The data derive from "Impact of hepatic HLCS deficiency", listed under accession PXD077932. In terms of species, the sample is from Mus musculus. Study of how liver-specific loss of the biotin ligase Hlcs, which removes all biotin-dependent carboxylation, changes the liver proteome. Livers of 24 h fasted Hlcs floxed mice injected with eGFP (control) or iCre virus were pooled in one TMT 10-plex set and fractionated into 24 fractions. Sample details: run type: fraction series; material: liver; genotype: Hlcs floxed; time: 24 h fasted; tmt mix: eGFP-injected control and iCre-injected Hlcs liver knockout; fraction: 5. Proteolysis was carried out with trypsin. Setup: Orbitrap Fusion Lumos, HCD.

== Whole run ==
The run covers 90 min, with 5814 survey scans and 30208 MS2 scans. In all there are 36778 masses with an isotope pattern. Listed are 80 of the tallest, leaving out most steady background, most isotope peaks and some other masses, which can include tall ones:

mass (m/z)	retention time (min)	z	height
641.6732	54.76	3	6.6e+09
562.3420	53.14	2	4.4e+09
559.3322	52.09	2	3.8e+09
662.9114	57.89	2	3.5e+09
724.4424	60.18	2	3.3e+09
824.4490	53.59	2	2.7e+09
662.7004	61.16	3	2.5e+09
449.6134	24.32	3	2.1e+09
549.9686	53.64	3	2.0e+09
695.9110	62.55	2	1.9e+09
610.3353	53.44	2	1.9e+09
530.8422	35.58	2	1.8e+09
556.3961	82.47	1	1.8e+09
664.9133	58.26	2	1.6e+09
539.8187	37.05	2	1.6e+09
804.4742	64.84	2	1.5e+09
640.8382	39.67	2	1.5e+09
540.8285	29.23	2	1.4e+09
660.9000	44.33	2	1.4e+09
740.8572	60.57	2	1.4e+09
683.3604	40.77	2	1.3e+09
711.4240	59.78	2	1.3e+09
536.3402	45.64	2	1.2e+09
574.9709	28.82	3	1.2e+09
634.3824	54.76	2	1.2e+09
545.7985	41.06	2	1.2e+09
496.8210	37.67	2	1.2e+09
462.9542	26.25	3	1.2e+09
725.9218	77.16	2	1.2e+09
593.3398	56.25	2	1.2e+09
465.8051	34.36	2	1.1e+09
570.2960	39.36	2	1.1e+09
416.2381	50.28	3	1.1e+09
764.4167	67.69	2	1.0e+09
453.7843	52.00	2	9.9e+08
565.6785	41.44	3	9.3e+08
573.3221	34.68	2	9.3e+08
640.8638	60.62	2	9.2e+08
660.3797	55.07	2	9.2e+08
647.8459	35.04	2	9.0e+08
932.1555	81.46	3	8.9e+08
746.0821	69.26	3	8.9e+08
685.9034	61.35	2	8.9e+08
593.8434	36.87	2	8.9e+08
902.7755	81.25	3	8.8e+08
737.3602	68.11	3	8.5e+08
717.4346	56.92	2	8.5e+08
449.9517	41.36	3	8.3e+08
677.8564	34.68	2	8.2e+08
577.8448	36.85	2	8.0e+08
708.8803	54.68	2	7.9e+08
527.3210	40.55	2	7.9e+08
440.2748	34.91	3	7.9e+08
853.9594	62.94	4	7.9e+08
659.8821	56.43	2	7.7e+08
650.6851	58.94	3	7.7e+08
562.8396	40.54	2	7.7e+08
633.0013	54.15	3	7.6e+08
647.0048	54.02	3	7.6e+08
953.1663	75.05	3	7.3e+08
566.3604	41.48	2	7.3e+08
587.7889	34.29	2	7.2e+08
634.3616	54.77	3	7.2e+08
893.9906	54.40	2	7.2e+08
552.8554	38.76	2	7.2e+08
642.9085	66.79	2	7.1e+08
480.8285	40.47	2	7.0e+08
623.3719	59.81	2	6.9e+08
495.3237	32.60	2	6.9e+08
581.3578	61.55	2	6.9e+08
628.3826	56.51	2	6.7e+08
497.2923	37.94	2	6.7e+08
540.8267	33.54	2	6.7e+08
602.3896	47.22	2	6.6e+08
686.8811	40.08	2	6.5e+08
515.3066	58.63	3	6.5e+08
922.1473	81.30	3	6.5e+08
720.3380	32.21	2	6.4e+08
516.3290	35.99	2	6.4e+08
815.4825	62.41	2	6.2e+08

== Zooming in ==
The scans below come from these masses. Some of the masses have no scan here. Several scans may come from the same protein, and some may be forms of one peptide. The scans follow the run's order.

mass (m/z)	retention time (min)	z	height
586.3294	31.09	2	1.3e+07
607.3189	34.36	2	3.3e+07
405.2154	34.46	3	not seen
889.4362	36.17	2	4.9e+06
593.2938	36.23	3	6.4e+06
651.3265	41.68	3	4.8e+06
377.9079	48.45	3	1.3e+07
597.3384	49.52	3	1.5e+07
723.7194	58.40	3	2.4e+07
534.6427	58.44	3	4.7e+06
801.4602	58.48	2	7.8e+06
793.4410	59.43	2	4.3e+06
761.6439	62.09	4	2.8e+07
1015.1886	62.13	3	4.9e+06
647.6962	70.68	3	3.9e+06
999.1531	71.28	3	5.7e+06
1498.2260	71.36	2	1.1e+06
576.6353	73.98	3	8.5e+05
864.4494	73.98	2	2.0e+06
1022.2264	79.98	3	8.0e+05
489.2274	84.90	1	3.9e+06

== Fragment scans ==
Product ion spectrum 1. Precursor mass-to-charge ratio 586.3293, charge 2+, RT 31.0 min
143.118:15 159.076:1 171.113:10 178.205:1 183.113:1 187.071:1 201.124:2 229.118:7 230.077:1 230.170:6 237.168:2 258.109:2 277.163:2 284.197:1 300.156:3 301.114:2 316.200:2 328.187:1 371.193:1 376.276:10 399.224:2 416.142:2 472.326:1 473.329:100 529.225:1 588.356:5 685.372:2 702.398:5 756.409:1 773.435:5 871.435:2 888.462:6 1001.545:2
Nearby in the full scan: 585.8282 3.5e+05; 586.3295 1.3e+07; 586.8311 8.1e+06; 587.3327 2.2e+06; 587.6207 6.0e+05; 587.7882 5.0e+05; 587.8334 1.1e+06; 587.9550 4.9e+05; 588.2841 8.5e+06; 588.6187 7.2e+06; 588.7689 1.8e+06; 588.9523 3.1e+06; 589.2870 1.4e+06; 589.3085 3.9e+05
Best match: AVLDANDPK[TMT6plex], very high, 99%
Protein: Sterol-4-alpha-carboxylate 3-dehydrogenase, decarboxylating (Nsdhl, Q9R1J0)
Assignments:
* 376.276 = y1
* 473.329 = y2
* 588.356 = y3
* 702.398 = y4
* 773.435 = y5
* 888.462 = y6
* 1001.545 = y7
* 171.113 = b2
* 284.197 = b3
* 399.224 = b4
* 685.372 = y4-NH3
* 756.409 = y5-NH3
* 871.435 = y6-NH3
* 143.118 = a2
* 159.076 = internal DA-CO
* 187.071 = internal DA
* 201.124 = internal LD-CO
* 229.118 = internal LD
* 230.077 = internal ND
* 300.156 = internal LDA
* 301.114 = internal DAN
* 328.187 = internal VLD
* 416.142 = internal DAND
* 230.170 = tag ion

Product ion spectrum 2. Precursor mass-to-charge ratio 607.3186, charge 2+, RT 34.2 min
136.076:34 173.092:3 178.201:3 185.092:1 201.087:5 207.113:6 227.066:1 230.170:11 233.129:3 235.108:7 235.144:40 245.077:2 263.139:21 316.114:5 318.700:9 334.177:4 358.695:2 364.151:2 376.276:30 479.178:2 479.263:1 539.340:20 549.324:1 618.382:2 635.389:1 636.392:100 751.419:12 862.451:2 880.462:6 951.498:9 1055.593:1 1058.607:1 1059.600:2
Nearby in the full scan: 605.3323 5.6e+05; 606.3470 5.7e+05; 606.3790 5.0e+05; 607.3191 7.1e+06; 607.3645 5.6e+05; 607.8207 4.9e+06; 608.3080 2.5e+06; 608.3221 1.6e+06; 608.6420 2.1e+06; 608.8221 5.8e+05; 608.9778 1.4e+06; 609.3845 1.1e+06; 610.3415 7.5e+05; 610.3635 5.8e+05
Best match: VYAEDPYK[TMT6plex], very high, 99%
Protein: Propionyl-CoA carboxylase alpha chain, mitochondrial (Pcca, Q91ZA3)
Assignments:
* 376.276 = y1
* 539.340 = y2
* 636.392 = y3
* 751.419 = y4
* 880.462 = y5
* 951.498 = y6
* 263.139 = b2
* 334.177 = b3
* 618.382 = y3-H2O
* 862.451 = y5-H2O
* 235.144 = a2
* 173.092 = internal AE-CO
* 201.087 = internal AE
* 207.113 = internal YA-CO
* 227.066 = internal ED-H2O
* 235.108 = internal YA
* 245.077 = internal ED
* 316.114 = internal AED
* 364.151 = internal YAE
* 479.178 = internal YAED
* 136.076 = imm. Y
* 230.170 = tag ion

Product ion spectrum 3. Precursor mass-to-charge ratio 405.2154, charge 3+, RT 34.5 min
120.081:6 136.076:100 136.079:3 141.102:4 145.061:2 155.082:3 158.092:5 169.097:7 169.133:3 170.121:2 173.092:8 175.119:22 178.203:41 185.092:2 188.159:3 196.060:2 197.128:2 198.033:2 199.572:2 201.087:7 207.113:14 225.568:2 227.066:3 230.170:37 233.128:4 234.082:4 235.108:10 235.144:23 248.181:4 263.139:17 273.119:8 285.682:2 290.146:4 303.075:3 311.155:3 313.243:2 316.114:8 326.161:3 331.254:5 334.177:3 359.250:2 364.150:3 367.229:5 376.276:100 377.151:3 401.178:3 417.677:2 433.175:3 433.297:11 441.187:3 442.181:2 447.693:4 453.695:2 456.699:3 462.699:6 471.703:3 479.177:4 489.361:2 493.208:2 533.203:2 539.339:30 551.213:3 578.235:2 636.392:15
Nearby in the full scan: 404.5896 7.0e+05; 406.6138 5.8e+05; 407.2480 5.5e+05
The same neutral mass as scan 2, in a different charge state and at about the same time. The peaks in common include scan 2's b2, b3, y1, y2 and y3.
Best match: VYAEDPYK[TMT6plex], high, 95%
Protein: Propionyl-CoA carboxylase alpha chain, mitochondrial (Pcca, Q91ZA3)
Assignments:
* 376.276 = y1
* 539.339 = y2
* 636.392 = y3
* 263.139 = b2
* 334.177 = b3
* 359.250 = y1-NH3
* 235.144 = a2
* 173.092 = internal AE-CO
* 201.087 = internal AE
* 207.113 = internal YA-CO
* 235.108 = internal YA
* 316.114 = internal AED
* 364.150 = internal YAE
* 479.177 = internal YAED
* 136.076 = imm. Y
* 230.170 = tag ion

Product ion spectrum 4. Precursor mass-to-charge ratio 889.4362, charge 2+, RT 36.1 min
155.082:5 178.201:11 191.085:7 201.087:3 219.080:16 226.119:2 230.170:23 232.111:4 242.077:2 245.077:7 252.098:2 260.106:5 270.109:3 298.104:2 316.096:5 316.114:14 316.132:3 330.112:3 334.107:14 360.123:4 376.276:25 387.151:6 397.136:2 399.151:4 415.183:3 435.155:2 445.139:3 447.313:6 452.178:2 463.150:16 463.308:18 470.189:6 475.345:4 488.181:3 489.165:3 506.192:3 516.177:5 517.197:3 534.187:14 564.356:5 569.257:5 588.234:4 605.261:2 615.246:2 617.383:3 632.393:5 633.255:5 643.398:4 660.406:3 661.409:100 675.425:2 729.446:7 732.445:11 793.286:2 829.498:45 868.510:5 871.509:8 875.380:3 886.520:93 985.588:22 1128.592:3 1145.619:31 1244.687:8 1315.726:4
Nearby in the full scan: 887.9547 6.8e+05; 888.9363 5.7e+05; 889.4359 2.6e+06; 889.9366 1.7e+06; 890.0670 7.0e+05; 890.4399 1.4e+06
Best match: M[Oxidation]ADEAVC[Carbamidomethyl]VGPAPTSK[TMT6plex], very high, 99%
Protein: Propionyl-CoA carboxylase alpha chain, mitochondrial (Pcca, Q91ZA3)
Assignments:
* 376.276 = y1
* 463.308 = y2
* 564.356 = y3
* 661.409 = y4
* 732.445 = y5
* 829.498 = y6
* 886.520 = y7
* 985.588 = y8
* 1145.619 = y9
* 1244.687 = y10
* 1315.726 = y11
* 219.080 = b2
* 334.107 = b3
* 463.150 = b4
* 534.187 = b5
* 633.255 = b6
* 793.286 = b7
* 643.398 = y4-H2O
* 868.510 = y7-H2O
* 1128.592 = y9-NH3
* 155.082 = b2-CH4SO
* 270.109 = b3-CH4SO
* 316.096 = b3-H2O
* 399.151 = b4-CH4SO
* 445.139 = b4-H2O
* 470.189 = b5-CH4SO
* 516.177 = b5-H2O
* 569.257 = b6-CH4SO
* 615.246 = b6-H2O
* 191.085 = a2
* 435.155 = a4
* 506.192 = a5
* 605.261 = a6
* 201.087 = internal EA
* 226.119 = internal GPA
* 232.111 = internal VC[Carbamidomethyl]-CO
* 245.077 = internal DE
* 260.106 = internal VC[Carbamidomethyl]
* 298.104 = internal ADE-H2O
* 316.114 = internal ADE
* 387.151 = internal ADEA
* 415.183 = internal DEAV
* 230.170 = tag ion

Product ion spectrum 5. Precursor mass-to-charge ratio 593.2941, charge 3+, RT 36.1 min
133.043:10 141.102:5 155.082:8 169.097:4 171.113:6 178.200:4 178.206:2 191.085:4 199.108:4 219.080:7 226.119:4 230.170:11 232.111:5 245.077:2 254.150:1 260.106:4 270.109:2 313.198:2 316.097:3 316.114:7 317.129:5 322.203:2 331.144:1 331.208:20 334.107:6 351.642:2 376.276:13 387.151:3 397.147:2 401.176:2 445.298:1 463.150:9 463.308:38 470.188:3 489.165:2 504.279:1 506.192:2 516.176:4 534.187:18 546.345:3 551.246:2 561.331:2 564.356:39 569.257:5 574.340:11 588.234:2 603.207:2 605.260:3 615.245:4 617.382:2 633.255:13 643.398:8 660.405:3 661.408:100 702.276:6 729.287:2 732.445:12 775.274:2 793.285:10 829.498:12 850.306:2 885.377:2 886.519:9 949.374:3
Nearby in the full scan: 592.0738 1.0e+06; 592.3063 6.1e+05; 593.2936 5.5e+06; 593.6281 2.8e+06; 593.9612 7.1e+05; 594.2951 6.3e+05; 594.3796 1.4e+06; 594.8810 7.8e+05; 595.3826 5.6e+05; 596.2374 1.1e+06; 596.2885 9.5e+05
The same neutral mass as scan 4, at another charge and at about the same time. Shared peaks include scan 4's b7, y1, y2, y3, y4, y5, y6 and y7.
Best match: M[Oxidation]ADEAVC[Carbamidomethyl]VGPAPTSK[TMT6plex], very high, 99%
Protein: Propionyl-CoA carboxylase alpha chain, mitochondrial (Pcca, Q91ZA3)
Assignments:
* 376.276 = y1
* 463.308 = y2
* 564.356 = y3
* 661.408 = y4
* 331.208 = y4^2+
* 732.445 = y5
* 829.498 = y6
* 886.519 = y7
* 219.080 = b2
* 334.107 = b3
* 463.150 = b4
* 534.187 = b5
* 633.255 = b6
* 793.285 = b7
* 949.374 = b9
* 445.298 = y2-H2O
* 546.345 = y3-H2O
* 643.398 = y4-H2O
* 322.203 = y4-H2O^2+
* 155.082 = b2-CH4SO
* 270.109 = b3-CH4SO
* 316.097 = b3-H2O
* 470.188 = b5-CH4SO
* 516.176 = b5-H2O
* 569.257 = b6-CH4SO
* 615.245 = b6-H2O
* 729.287 = b7-CH4SO
* 775.274 = b7-H2O
* 885.377 = b9-CH4SO
* 191.085 = a2
* 506.192 = a5
* 605.260 = a6
* 141.102 = internal PA-CO
* 169.097 = internal PA
* 171.113 = internal AV
* 199.108 = internal PT
* 226.119 = internal GPA
* 232.111 = internal VC[Carbamidomethyl]-CO
* 245.077 = internal DE
* 254.150 = internal VGP
* 260.106 = internal VC[Carbamidomethyl]
* 316.114 = internal ADE
* 317.129 = internal C[Carbamidomethyl]VG
* 331.144 = internal AVC[Carbamidomethyl]
* 387.151 = internal ADEA
* 133.043 = imm. C(cam)
* 230.170 = tag ion

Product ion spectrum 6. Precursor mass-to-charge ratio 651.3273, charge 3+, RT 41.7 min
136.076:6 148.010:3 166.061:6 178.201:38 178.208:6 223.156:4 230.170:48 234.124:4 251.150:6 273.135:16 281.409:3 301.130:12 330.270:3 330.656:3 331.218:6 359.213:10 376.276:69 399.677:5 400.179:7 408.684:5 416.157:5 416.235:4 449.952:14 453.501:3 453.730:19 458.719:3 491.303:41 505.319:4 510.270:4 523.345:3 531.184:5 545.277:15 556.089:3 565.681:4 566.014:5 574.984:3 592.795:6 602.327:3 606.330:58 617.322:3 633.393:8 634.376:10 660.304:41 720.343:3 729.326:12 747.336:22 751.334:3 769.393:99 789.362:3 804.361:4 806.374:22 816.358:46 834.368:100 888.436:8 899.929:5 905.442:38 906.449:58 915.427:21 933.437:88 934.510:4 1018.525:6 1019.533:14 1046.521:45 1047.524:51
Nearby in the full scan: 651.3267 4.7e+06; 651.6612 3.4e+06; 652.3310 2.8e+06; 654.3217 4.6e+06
Best match: [TMT6plex]-EGEDSSVIHYDDK[TMT6plex], very high, 99%
Protein: Chromodomain-helicase-DNA-binding protein 4 (Chd4, Q6PDQ2)
Assignments:
* 376.276 = y1
* 491.303 = y2
* 606.330 = y3
* 769.393 = y4
* 906.449 = y5
* 453.730 = y5^2+
* 1019.533 = y6
* 510.270 = y6^2+
* 359.213 = b1
* 416.235 = b2
* 545.277 = b3
* 660.304 = b4
* 747.336 = b5
* 834.368 = b6
* 933.437 = b7
* 1046.521 = b8
* 888.436 = y5-H2O
* 729.326 = b5-H2O
* 816.358 = b6-H2O
* 915.427 = b7-H2O
* 331.218 = a1
* 806.374 = a6
* 905.442 = a7
* 1018.525 = a8
* 223.156 = internal IH-CO
* 251.150 = internal IH
* 273.135 = internal HY-CO
* 301.130 = internal HY
* 416.157 = internal HYD
* 531.184 = internal HYDD
* 136.076 = imm. Y
* 230.170 = tag ion
* 1047.524 = b8 iso1

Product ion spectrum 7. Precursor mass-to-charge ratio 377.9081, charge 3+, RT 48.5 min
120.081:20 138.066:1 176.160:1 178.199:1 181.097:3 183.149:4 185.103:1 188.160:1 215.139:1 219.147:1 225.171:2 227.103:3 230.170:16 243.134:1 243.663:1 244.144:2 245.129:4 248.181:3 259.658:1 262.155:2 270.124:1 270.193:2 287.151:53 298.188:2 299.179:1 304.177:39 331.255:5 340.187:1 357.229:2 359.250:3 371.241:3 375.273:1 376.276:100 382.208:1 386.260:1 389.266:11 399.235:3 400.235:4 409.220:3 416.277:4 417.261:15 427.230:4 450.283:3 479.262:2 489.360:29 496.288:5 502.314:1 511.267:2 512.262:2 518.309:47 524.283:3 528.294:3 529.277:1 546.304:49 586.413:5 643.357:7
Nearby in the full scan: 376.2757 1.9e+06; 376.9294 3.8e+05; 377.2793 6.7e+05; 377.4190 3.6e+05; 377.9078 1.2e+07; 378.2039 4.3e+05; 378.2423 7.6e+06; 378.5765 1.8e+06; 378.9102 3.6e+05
Best match: [Acetyl]-SIPRFLK[TMT6plex], moderate, 70%
Protein: Cylicin-2 (Cylc2, A0A571BEE2), if the peptide is right
Assignments:
* 376.276 = y1
* 489.360 = y2
* 243.134 = b2
* 340.187 = b3
* 496.288 = b4
* 643.357 = b5
* 359.250 = y1-NH3
* 479.262 = b4-NH3
* 215.139 = a2
* 417.261 = internal RFL
* 120.081 = imm. F
* 230.170 = tag ion

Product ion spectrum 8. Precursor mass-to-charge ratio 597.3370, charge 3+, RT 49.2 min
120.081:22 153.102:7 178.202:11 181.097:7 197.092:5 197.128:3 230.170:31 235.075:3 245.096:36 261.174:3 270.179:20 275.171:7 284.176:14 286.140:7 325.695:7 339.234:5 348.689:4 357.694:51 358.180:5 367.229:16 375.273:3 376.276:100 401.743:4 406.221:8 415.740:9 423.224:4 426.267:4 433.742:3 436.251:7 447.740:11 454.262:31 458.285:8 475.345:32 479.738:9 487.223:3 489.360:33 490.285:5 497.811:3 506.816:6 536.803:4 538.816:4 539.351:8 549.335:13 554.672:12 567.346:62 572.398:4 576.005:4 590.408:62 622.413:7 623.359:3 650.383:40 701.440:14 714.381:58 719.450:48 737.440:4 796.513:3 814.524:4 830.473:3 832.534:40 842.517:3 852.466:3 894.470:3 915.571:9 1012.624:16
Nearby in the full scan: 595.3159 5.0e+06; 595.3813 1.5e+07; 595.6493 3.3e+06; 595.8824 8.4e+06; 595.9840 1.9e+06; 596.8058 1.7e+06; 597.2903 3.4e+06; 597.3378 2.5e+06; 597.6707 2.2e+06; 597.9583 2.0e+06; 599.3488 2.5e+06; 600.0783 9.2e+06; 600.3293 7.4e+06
Best match: [TMT6plex]-HSLM[Oxidation]PM[Oxidation]LETLK[TMT6plex], very high, 99%
Protein: Apolipoprotein A-I (Apoa1, Q00623)
Assignments:
* 376.276 = y1
* 489.360 = y2
* 590.408 = y3
* 719.450 = y4
* 832.534 = y5
* 490.285 = y6^2+
* 538.816 = y7^2+
* 367.229 = b1
* 454.262 = b2
* 567.346 = b3
* 284.176 = b3^2+
* 714.381 = b4
* 357.694 = b4^2+
* 406.221 = b5^2+
* 479.738 = b6^2+
* 572.398 = y3-H2O
* 701.440 = y4-H2O
* 814.524 = y5-H2O
* 915.571 = y6-CH4SO
* 1012.624 = y7-CH4SO
* 506.816 = y7-CH4SO^2+
* 436.251 = b2-H2O
* 549.335 = b3-H2O
* 275.171 = b3-H2O^2+
* 650.383 = b4-CH4SO
* 348.689 = b4-H2O^2+
* 894.470 = b6-CH4SO
* 339.234 = a1
* 426.267 = a2
* 539.351 = a3
* 576.005 = p-CH4SO^3+
* 245.096 = internal M[Oxidation]P
* 358.180 = internal LM[Oxidation]P
* 487.223 = internal PM[Oxidation]LE
* 230.170 = tag ion

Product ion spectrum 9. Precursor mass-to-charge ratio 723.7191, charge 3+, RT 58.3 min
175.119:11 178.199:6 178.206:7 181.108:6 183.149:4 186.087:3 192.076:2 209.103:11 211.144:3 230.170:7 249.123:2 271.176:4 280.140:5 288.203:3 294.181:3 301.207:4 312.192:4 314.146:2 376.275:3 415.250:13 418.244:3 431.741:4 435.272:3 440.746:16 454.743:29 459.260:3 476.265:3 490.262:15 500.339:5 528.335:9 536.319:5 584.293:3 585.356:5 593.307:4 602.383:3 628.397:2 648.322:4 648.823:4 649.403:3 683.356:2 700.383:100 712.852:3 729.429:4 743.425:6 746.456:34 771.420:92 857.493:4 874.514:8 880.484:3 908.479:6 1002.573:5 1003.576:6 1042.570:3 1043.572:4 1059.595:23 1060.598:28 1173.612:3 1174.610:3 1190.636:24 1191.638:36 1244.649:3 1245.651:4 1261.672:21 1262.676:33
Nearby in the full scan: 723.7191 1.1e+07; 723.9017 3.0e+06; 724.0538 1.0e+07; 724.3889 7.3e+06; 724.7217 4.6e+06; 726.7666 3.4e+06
Best match: [TMT6plex]-ANIGDAHAMGQQPITFLR, very high, 99%
Protein: Alanine aminotransferase 2 (Gpt2, Q8BGT5)
Assignments:
* 175.119 = y1
* 288.203 = y2
* 435.272 = y3
* 536.319 = y4
* 649.403 = y5
* 746.456 = y6
* 874.514 = y7
* 1002.573 = y8
* 1059.595 = y9
* 1190.636 = y10
* 1261.672 = y11
* 301.207 = b1
* 415.250 = b2
* 528.335 = b3
* 585.356 = b4
* 700.383 = b5
* 771.420 = b6
* 908.479 = b7
* 454.743 = b7^2+
* 490.262 = b8^2+
* 584.293 = b10^2+
* 648.322 = b11^2+
* 271.176 = y2-NH3
* 418.244 = y3-NH3
* 729.429 = y6-NH3
* 857.493 = y7-NH3
* 1042.570 = y9-NH3
* 1173.612 = y10-NH3
* 1244.649 = y11-NH3
* 683.356 = b5-NH3
* 500.339 = a3
* 743.425 = a6
* 880.484 = a7
* 181.108 = internal AH-CO
* 183.149 = internal PI-CO
* 186.087 = internal GQ
* 209.103 = internal AH
* 211.144 = internal PI
* 249.123 = internal TF
* 280.140 = internal AHA
* 294.181 = internal PIT-H2O
* 312.192 = internal PIT
* 314.146 = internal GQQ
* 459.260 = internal PITF
* 230.170 = tag ion
* 648.823 = b11^2+ iso1
* 1003.576 = y8 iso1
* 1043.572 = y9-NH3 iso1
* 1060.598 = y9 iso1
* 1174.610 = y10-NH3 iso1
* 1191.638 = y10 iso1
* 1245.651 = y11-NH3 iso1

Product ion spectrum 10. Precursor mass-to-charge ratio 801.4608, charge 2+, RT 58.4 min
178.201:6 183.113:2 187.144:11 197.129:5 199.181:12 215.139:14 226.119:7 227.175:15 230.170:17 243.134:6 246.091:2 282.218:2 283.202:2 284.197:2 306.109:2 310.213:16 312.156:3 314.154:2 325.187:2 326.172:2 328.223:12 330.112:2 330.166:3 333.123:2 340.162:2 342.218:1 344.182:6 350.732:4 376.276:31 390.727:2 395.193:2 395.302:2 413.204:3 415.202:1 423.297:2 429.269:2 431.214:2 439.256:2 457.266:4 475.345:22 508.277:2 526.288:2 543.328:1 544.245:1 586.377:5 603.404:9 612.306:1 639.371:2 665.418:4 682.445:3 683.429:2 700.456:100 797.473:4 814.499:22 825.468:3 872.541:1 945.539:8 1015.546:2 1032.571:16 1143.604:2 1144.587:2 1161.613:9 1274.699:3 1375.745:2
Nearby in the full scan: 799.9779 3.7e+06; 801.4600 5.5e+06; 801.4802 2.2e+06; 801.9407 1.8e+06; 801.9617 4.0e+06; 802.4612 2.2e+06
Best match: ILTLESMNPQVK[TMT6plex], very high, 99%
Protein: Alanine aminotransferase 2 (Gpt2, Q8BGT5)
Assignments:
* 376.276 = y1
* 475.345 = y2
* 603.404 = y3
* 700.456 = y4
* 814.499 = y5
* 945.539 = y6
* 1032.571 = y7
* 1161.613 = y8
* 1274.699 = y9
* 1375.745 = y10
* 227.175 = b2
* 328.223 = b3
* 586.377 = y3-NH3
* 682.445 = y4-H2O
* 683.429 = y4-NH3
* 797.473 = y5-NH3
* 1015.546 = y7-NH3
* 508.277 = y7-NH3^2+
* 1143.604 = y8-H2O
* 1144.587 = y8-NH3
* 310.213 = b3-H2O
* 423.297 = b4-H2O
* 639.371 = b6-H2O
* 199.181 = a2
* 187.144 = internal LT-CO
* 197.129 = internal LT-H2O
* 215.139 = internal LT
* 226.119 = internal PQ
* 243.134 = internal LE
* 246.091 = internal MN
* 312.156 = internal LES-H2O
* 325.187 = internal PQV
* 326.172 = internal TLE-H2O
* 330.166 = internal LES
* 333.123 = internal SMN
* 340.162 = internal NPQ
* 344.182 = internal TLE
* 431.214 = internal TLES
* 457.266 = internal LTLE
* 230.170 = tag ion

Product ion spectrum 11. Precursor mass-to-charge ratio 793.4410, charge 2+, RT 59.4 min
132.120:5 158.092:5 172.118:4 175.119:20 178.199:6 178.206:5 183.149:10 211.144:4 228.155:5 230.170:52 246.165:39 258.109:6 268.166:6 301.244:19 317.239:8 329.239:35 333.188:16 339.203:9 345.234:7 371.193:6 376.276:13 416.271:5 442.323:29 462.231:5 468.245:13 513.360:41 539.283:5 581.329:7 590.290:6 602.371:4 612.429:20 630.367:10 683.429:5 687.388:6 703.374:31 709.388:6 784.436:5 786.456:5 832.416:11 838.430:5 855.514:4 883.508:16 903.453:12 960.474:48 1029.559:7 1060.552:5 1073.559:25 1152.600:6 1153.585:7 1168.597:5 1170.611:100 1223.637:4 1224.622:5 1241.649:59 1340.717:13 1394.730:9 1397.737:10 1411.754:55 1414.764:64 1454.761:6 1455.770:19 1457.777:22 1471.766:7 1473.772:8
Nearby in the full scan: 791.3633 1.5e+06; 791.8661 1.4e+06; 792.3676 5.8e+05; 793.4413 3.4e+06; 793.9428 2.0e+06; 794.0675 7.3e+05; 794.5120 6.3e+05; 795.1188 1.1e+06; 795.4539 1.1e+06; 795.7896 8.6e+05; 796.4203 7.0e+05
Best match: not identified

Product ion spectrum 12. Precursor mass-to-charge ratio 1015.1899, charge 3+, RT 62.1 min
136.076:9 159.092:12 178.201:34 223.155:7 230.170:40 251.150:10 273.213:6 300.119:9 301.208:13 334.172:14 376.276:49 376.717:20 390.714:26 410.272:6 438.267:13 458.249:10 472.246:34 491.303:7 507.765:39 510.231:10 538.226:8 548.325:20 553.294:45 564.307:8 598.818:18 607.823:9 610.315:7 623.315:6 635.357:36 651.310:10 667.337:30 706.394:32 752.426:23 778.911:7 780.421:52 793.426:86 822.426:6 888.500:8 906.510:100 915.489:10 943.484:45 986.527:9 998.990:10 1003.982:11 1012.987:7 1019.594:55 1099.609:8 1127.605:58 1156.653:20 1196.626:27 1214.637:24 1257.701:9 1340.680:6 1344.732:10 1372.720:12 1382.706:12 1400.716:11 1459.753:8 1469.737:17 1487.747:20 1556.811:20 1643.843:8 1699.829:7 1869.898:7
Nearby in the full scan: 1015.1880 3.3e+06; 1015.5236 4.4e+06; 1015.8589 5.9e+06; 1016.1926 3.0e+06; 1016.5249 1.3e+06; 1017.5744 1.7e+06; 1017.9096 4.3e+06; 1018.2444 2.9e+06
Best match: [TMT6plex]-AHDGGIYAISWSPDSTHLLSASGDK[TMT6plex], very high, 99%
Protein: WD repeat-containing protein 1 (Wdr1, O88342)
Assignments:
* 376.276 = y1
* 491.303 = y2
* 548.325 = y3
* 635.357 = y4
* 706.394 = y5
* 793.426 = y6
* 906.510 = y7
* 1019.594 = y8
* 1156.653 = y9
* 1257.701 = y10
* 1344.732 = y11
* 1459.753 = y12
* 1556.811 = y13
* 778.911 = y13^2+
* 1643.843 = y14
* 822.426 = y14^2+
* 301.208 = b1
* 438.267 = b2
* 553.294 = b3
* 610.315 = b4
* 667.337 = b5
* 334.172 = b5^2+
* 780.421 = b6
* 390.714 = b6^2+
* 943.484 = b7
* 472.246 = b7^2+
* 507.765 = b8^2+
* 1127.605 = b9
* 564.307 = b9^2+
* 1214.637 = b10
* 607.823 = b10^2+
* 1400.716 = b11
* 1487.747 = b12
* 1699.829 = b14
* 1012.987 = b17^2+
* 888.500 = y7-H2O
* 1196.626 = b10-H2O
* 598.818 = b10-H2O^2+
* 1382.706 = b11-H2O
* 1469.737 = b12-H2O
* 1869.898 = b16-H2O
* 1003.982 = b17-H2O^2+
* 273.213 = a1
* 410.272 = a2
* 752.426 = a6
* 915.489 = a7
* 1099.609 = a9
* 1372.720 = a11
* 223.155 = internal HL-CO
* 251.150 = internal HL
* 300.119 = internal SPD
* 538.226 = internal PDSTH
* 651.310 = internal PDSTHL
* 136.076 = imm. Y
* 159.092 = imm. W
* 230.170 = tag ion

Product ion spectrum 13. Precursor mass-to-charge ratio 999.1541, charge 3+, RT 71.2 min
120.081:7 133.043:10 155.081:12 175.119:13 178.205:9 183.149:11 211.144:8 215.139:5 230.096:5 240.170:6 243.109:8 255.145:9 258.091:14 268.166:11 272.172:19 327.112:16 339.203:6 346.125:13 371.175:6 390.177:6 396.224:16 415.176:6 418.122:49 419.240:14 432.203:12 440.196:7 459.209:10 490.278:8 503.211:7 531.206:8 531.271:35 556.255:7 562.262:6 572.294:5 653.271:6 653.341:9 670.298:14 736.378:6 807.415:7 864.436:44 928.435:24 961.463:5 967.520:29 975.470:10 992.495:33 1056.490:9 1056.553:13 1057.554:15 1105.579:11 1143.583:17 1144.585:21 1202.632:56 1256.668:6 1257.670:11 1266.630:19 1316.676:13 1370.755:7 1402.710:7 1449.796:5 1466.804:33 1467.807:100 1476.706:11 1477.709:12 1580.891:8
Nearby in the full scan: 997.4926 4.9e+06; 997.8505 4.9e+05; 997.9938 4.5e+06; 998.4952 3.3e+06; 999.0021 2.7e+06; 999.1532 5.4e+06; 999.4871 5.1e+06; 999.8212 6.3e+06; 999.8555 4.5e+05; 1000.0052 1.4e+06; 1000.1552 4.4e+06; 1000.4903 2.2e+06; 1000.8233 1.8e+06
Best match: LTEDLFNQVPGIQC[Carbamidomethyl]NPLQGAM[Oxidation]YAFPR, high, 90%
Protein: Alanine aminotransferase 2 (Gpt2, Q8BGT5)
Assignments:
* 175.119 = y1
* 272.172 = y2
* 419.240 = y3
* 490.278 = y4
* 653.341 = y5
* 928.435 = y8
* 1056.490 = y9
* 1266.630 = y11
* 215.139 = b2
* 459.209 = b4
* 572.294 = b5
* 961.463 = b8
* 255.145 = y2-NH3
* 736.378 = y6-CH4SO
* 807.415 = y7-CH4SO
* 864.436 = y8-CH4SO
* 992.495 = y9-CH4SO
* 1105.579 = y10-CH4SO
* 1202.632 = y11-CH4SO
* 1316.676 = y12-CH4SO
* 1476.706 = y13-CH4SO
* 120.081 = imm. F
* 133.043 = imm. C(cam)
* 1477.709 = y13-CH4SO iso1

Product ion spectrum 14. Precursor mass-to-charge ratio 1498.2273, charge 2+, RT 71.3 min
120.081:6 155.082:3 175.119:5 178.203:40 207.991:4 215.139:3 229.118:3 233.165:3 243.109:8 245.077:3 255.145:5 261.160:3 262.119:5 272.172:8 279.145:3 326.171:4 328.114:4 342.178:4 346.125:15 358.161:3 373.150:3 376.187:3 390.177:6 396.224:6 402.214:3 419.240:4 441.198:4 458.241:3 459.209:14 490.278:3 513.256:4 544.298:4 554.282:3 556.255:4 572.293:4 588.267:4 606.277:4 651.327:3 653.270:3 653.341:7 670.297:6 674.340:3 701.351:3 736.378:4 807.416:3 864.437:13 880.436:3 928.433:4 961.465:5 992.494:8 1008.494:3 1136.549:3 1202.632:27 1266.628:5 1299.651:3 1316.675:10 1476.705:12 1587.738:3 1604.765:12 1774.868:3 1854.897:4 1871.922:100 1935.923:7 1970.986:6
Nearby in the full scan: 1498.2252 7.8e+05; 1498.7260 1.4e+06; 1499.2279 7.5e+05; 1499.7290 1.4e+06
Same neutral mass as scan 13, in a different charge state and at about the same time. Recurring here: scan 13's b8, y1, y2, y3, y4, y5, y8 and y11.
Best match: LTEDLFNQVPGIQC[Carbamidomethyl]NPLQGAM[Oxidation]YAFPR, high, 90%
Protein: Alanine aminotransferase 2 (Gpt2, Q8BGT5)
Assignments:
* 175.119 = y1
* 272.172 = y2
* 419.240 = y3
* 490.278 = y4
* 653.341 = y5
* 928.433 = y8
* 1266.628 = y11
* 1935.923 = y17
* 215.139 = b2
* 459.209 = b4
* 572.293 = b5
* 961.465 = b8
* 255.145 = y2-NH3
* 402.214 = y3-NH3
* 736.378 = y6-CH4SO
* 807.416 = y7-CH4SO
* 864.437 = y8-CH4SO
* 992.494 = y9-CH4SO
* 1202.632 = y11-CH4SO
* 1316.675 = y12-CH4SO
* 1476.705 = y13-CH4SO
* 1604.765 = y14-CH4SO
* 1774.868 = y16-CH4SO
* 1871.922 = y17-CH4SO
* 1970.986 = y18-CH4SO
* 326.171 = b3-H2O
* 441.198 = b4-H2O
* 554.282 = b5-H2O
* 701.351 = b6-H2O
* 544.298 = a5
* 328.114 = internal TED-H2O
* 342.178 = internal NQV
* 346.125 = internal TED
* 358.161 = internal EDL
* 376.187 = internal DLF
* 390.177 = internal FNQ
* 396.224 = internal PGIQ
* 556.255 = internal PGIQC[Carbamidomethyl]
* 670.297 = internal PGIQC[Carbamidomethyl]N
* 120.081 = imm. F

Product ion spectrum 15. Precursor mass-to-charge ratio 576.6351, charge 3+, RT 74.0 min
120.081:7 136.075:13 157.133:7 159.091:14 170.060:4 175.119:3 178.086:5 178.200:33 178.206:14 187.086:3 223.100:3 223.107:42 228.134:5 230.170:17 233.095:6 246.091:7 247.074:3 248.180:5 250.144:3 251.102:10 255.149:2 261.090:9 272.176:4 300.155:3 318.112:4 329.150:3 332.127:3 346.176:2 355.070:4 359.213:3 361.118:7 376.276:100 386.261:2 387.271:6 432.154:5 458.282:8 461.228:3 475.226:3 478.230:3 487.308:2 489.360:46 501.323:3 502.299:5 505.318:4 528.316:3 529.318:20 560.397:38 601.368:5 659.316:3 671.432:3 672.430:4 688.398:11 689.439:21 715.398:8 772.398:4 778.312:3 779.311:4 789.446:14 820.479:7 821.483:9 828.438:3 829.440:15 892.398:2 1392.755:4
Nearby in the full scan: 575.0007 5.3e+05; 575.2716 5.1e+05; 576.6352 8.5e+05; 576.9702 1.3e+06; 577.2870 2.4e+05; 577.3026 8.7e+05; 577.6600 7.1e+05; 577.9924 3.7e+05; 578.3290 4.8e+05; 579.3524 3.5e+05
Best match: SYLNMDAIMEAIK[TMT6plex], very high, 99%
Protein: Propionyl-CoA carboxylase alpha chain, mitochondrial (Pcca, Q91ZA3)
Assignments:
* 376.276 = y1
* 489.360 = y2
* 560.397 = y3
* 689.439 = y4
* 820.479 = y5
* 251.102 = b2
* 478.230 = b4
* 671.432 = y4-H2O
* 458.282 = y6-H2O^2+
* 233.095 = b2-H2O
* 346.176 = b3-H2O
* 778.312 = b7-NH3
* 223.107 = a2
* 228.134 = internal LN
* 246.091 = internal NM
* 247.074 = internal MD
* 261.090 = internal ME
* 300.155 = internal DAI
* 318.112 = internal MDA
* 332.127 = internal MEA
* 361.118 = internal NMD
* 432.154 = internal NMDA
* 136.075 = imm. Y
* 230.170 = tag ion

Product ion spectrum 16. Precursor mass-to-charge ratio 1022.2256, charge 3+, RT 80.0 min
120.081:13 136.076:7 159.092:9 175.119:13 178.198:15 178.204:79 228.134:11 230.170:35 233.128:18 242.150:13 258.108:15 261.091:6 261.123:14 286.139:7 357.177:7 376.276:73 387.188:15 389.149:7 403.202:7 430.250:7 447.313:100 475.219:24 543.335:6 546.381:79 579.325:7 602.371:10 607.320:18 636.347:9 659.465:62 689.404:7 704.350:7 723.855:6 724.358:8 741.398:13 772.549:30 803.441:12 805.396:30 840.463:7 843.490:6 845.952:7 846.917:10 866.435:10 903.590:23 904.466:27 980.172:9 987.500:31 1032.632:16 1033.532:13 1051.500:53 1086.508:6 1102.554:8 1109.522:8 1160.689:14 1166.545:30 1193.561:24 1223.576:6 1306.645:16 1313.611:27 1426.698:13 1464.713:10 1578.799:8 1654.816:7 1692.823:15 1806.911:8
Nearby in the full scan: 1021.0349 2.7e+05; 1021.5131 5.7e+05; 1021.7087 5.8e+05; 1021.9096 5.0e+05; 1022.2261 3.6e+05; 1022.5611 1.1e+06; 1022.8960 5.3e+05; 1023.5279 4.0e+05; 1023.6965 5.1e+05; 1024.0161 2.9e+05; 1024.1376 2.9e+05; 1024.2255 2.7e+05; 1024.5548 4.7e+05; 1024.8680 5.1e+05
Best match: LQVEHPVTEC[Carbamidomethyl]ITGLDLVQEMILVAK[TMT6plex], very high, 99%
Protein: Propionyl-CoA carboxylase alpha chain, mitochondrial (Pcca, Q91ZA3)
Assignments:
* 376.276 = y1
* 447.313 = y2
* 546.381 = y3
* 659.465 = y4
* 772.549 = y5
* 903.590 = y6
* 1032.632 = y7
* 1160.689 = y8
* 242.150 = b2
* 607.320 = b5
* 803.441 = b7
* 1033.532 = b9
* 1193.561 = b10
* 1306.645 = b11
* 704.350 = b12^2+
* 1464.713 = b13
* 1692.823 = b15
* 846.917 = b15^2+
* 723.855 = b13-H2O^2+
* 579.325 = a5
* 228.134 = internal QV
* 258.108 = internal QE
* 261.091 = internal EM
* 286.139 = internal GLD
* 357.177 = internal QVE
* 387.188 = internal TGLD
* 389.149 = internal QEM
* 230.170 = tag ion
* 724.358 = b13-H2O^2+ iso1

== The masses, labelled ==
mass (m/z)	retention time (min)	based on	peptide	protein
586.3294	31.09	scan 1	AVLDANDPK[TMT6plex]	Nsdhl
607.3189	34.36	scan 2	VYAEDPYK[TMT6plex]	Pcca
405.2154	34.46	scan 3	VYAEDPYK[TMT6plex]	Pcca
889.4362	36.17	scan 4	M[Oxidation]ADEAVC[Carbamidomethyl]VGPAPTSK[TMT6plex]	Pcca
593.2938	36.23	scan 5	M[Oxidation]ADEAVC[Carbamidomethyl]VGPAPTSK[TMT6plex]	Pcca
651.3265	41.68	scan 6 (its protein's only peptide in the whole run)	[TMT6plex]-EGEDSSVIHYDDK[TMT6plex]	Chd4 (rests on one peptide)
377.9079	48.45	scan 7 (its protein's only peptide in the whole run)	[Acetyl]-SIPRFLK[TMT6plex] (uncertain)	Cylc2, if the peptide is right (rests on one peptide)
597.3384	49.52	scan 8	[TMT6plex]-HSLM[Oxidation]PM[Oxidation]LETLK[TMT6plex]	Apoa1
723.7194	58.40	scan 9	[TMT6plex]-ANIGDAHAMGQQPITFLR	Gpt2
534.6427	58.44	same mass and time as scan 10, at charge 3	ILTLESMNPQVK[TMT6plex]	Gpt2
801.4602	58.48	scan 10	ILTLESMNPQVK[TMT6plex]	Gpt2
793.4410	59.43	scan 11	no label	-
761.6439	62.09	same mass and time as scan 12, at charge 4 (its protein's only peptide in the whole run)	[TMT6plex]-AHDGGIYAISWSPDSTHLLSASGDK[TMT6plex]	Wdr1 (rests on one peptide)
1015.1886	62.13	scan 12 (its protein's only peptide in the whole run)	[TMT6plex]-AHDGGIYAISWSPDSTHLLSASGDK[TMT6plex]	Wdr1 (rests on one peptide)
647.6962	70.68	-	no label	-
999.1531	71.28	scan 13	LTEDLFNQVPGIQC[Carbamidomethyl]NPLQGAM[Oxidation]YAFPR	Gpt2
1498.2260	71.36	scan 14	LTEDLFNQVPGIQC[Carbamidomethyl]NPLQGAM[Oxidation]YAFPR	Gpt2
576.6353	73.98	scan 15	SYLNMDAIMEAIK[TMT6plex]	Pcca
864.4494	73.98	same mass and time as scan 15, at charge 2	SYLNMDAIMEAIK[TMT6plex]	Pcca
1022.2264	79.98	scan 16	LQVEHPVTEC[Carbamidomethyl]ITGLDLVQEMILVAK[TMT6plex]	Pcca
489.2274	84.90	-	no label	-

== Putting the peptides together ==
- Scans 2, 3, 4, 5, 15 and 16: 4 peptides of Propionyl-CoA carboxylase alpha chain, mitochondrial (Pcca, Q91ZA3). These scans cover residues 101-128, 350-374 and 396-403 of its 724 residues.
- Scans 9, 10, 13 and 14: 3 peptides of Alanine aminotransferase 2 (Gpt2, Q8BGT5). These scans cover residues 47-58, 93-110 and 418-443 of its 522 residues.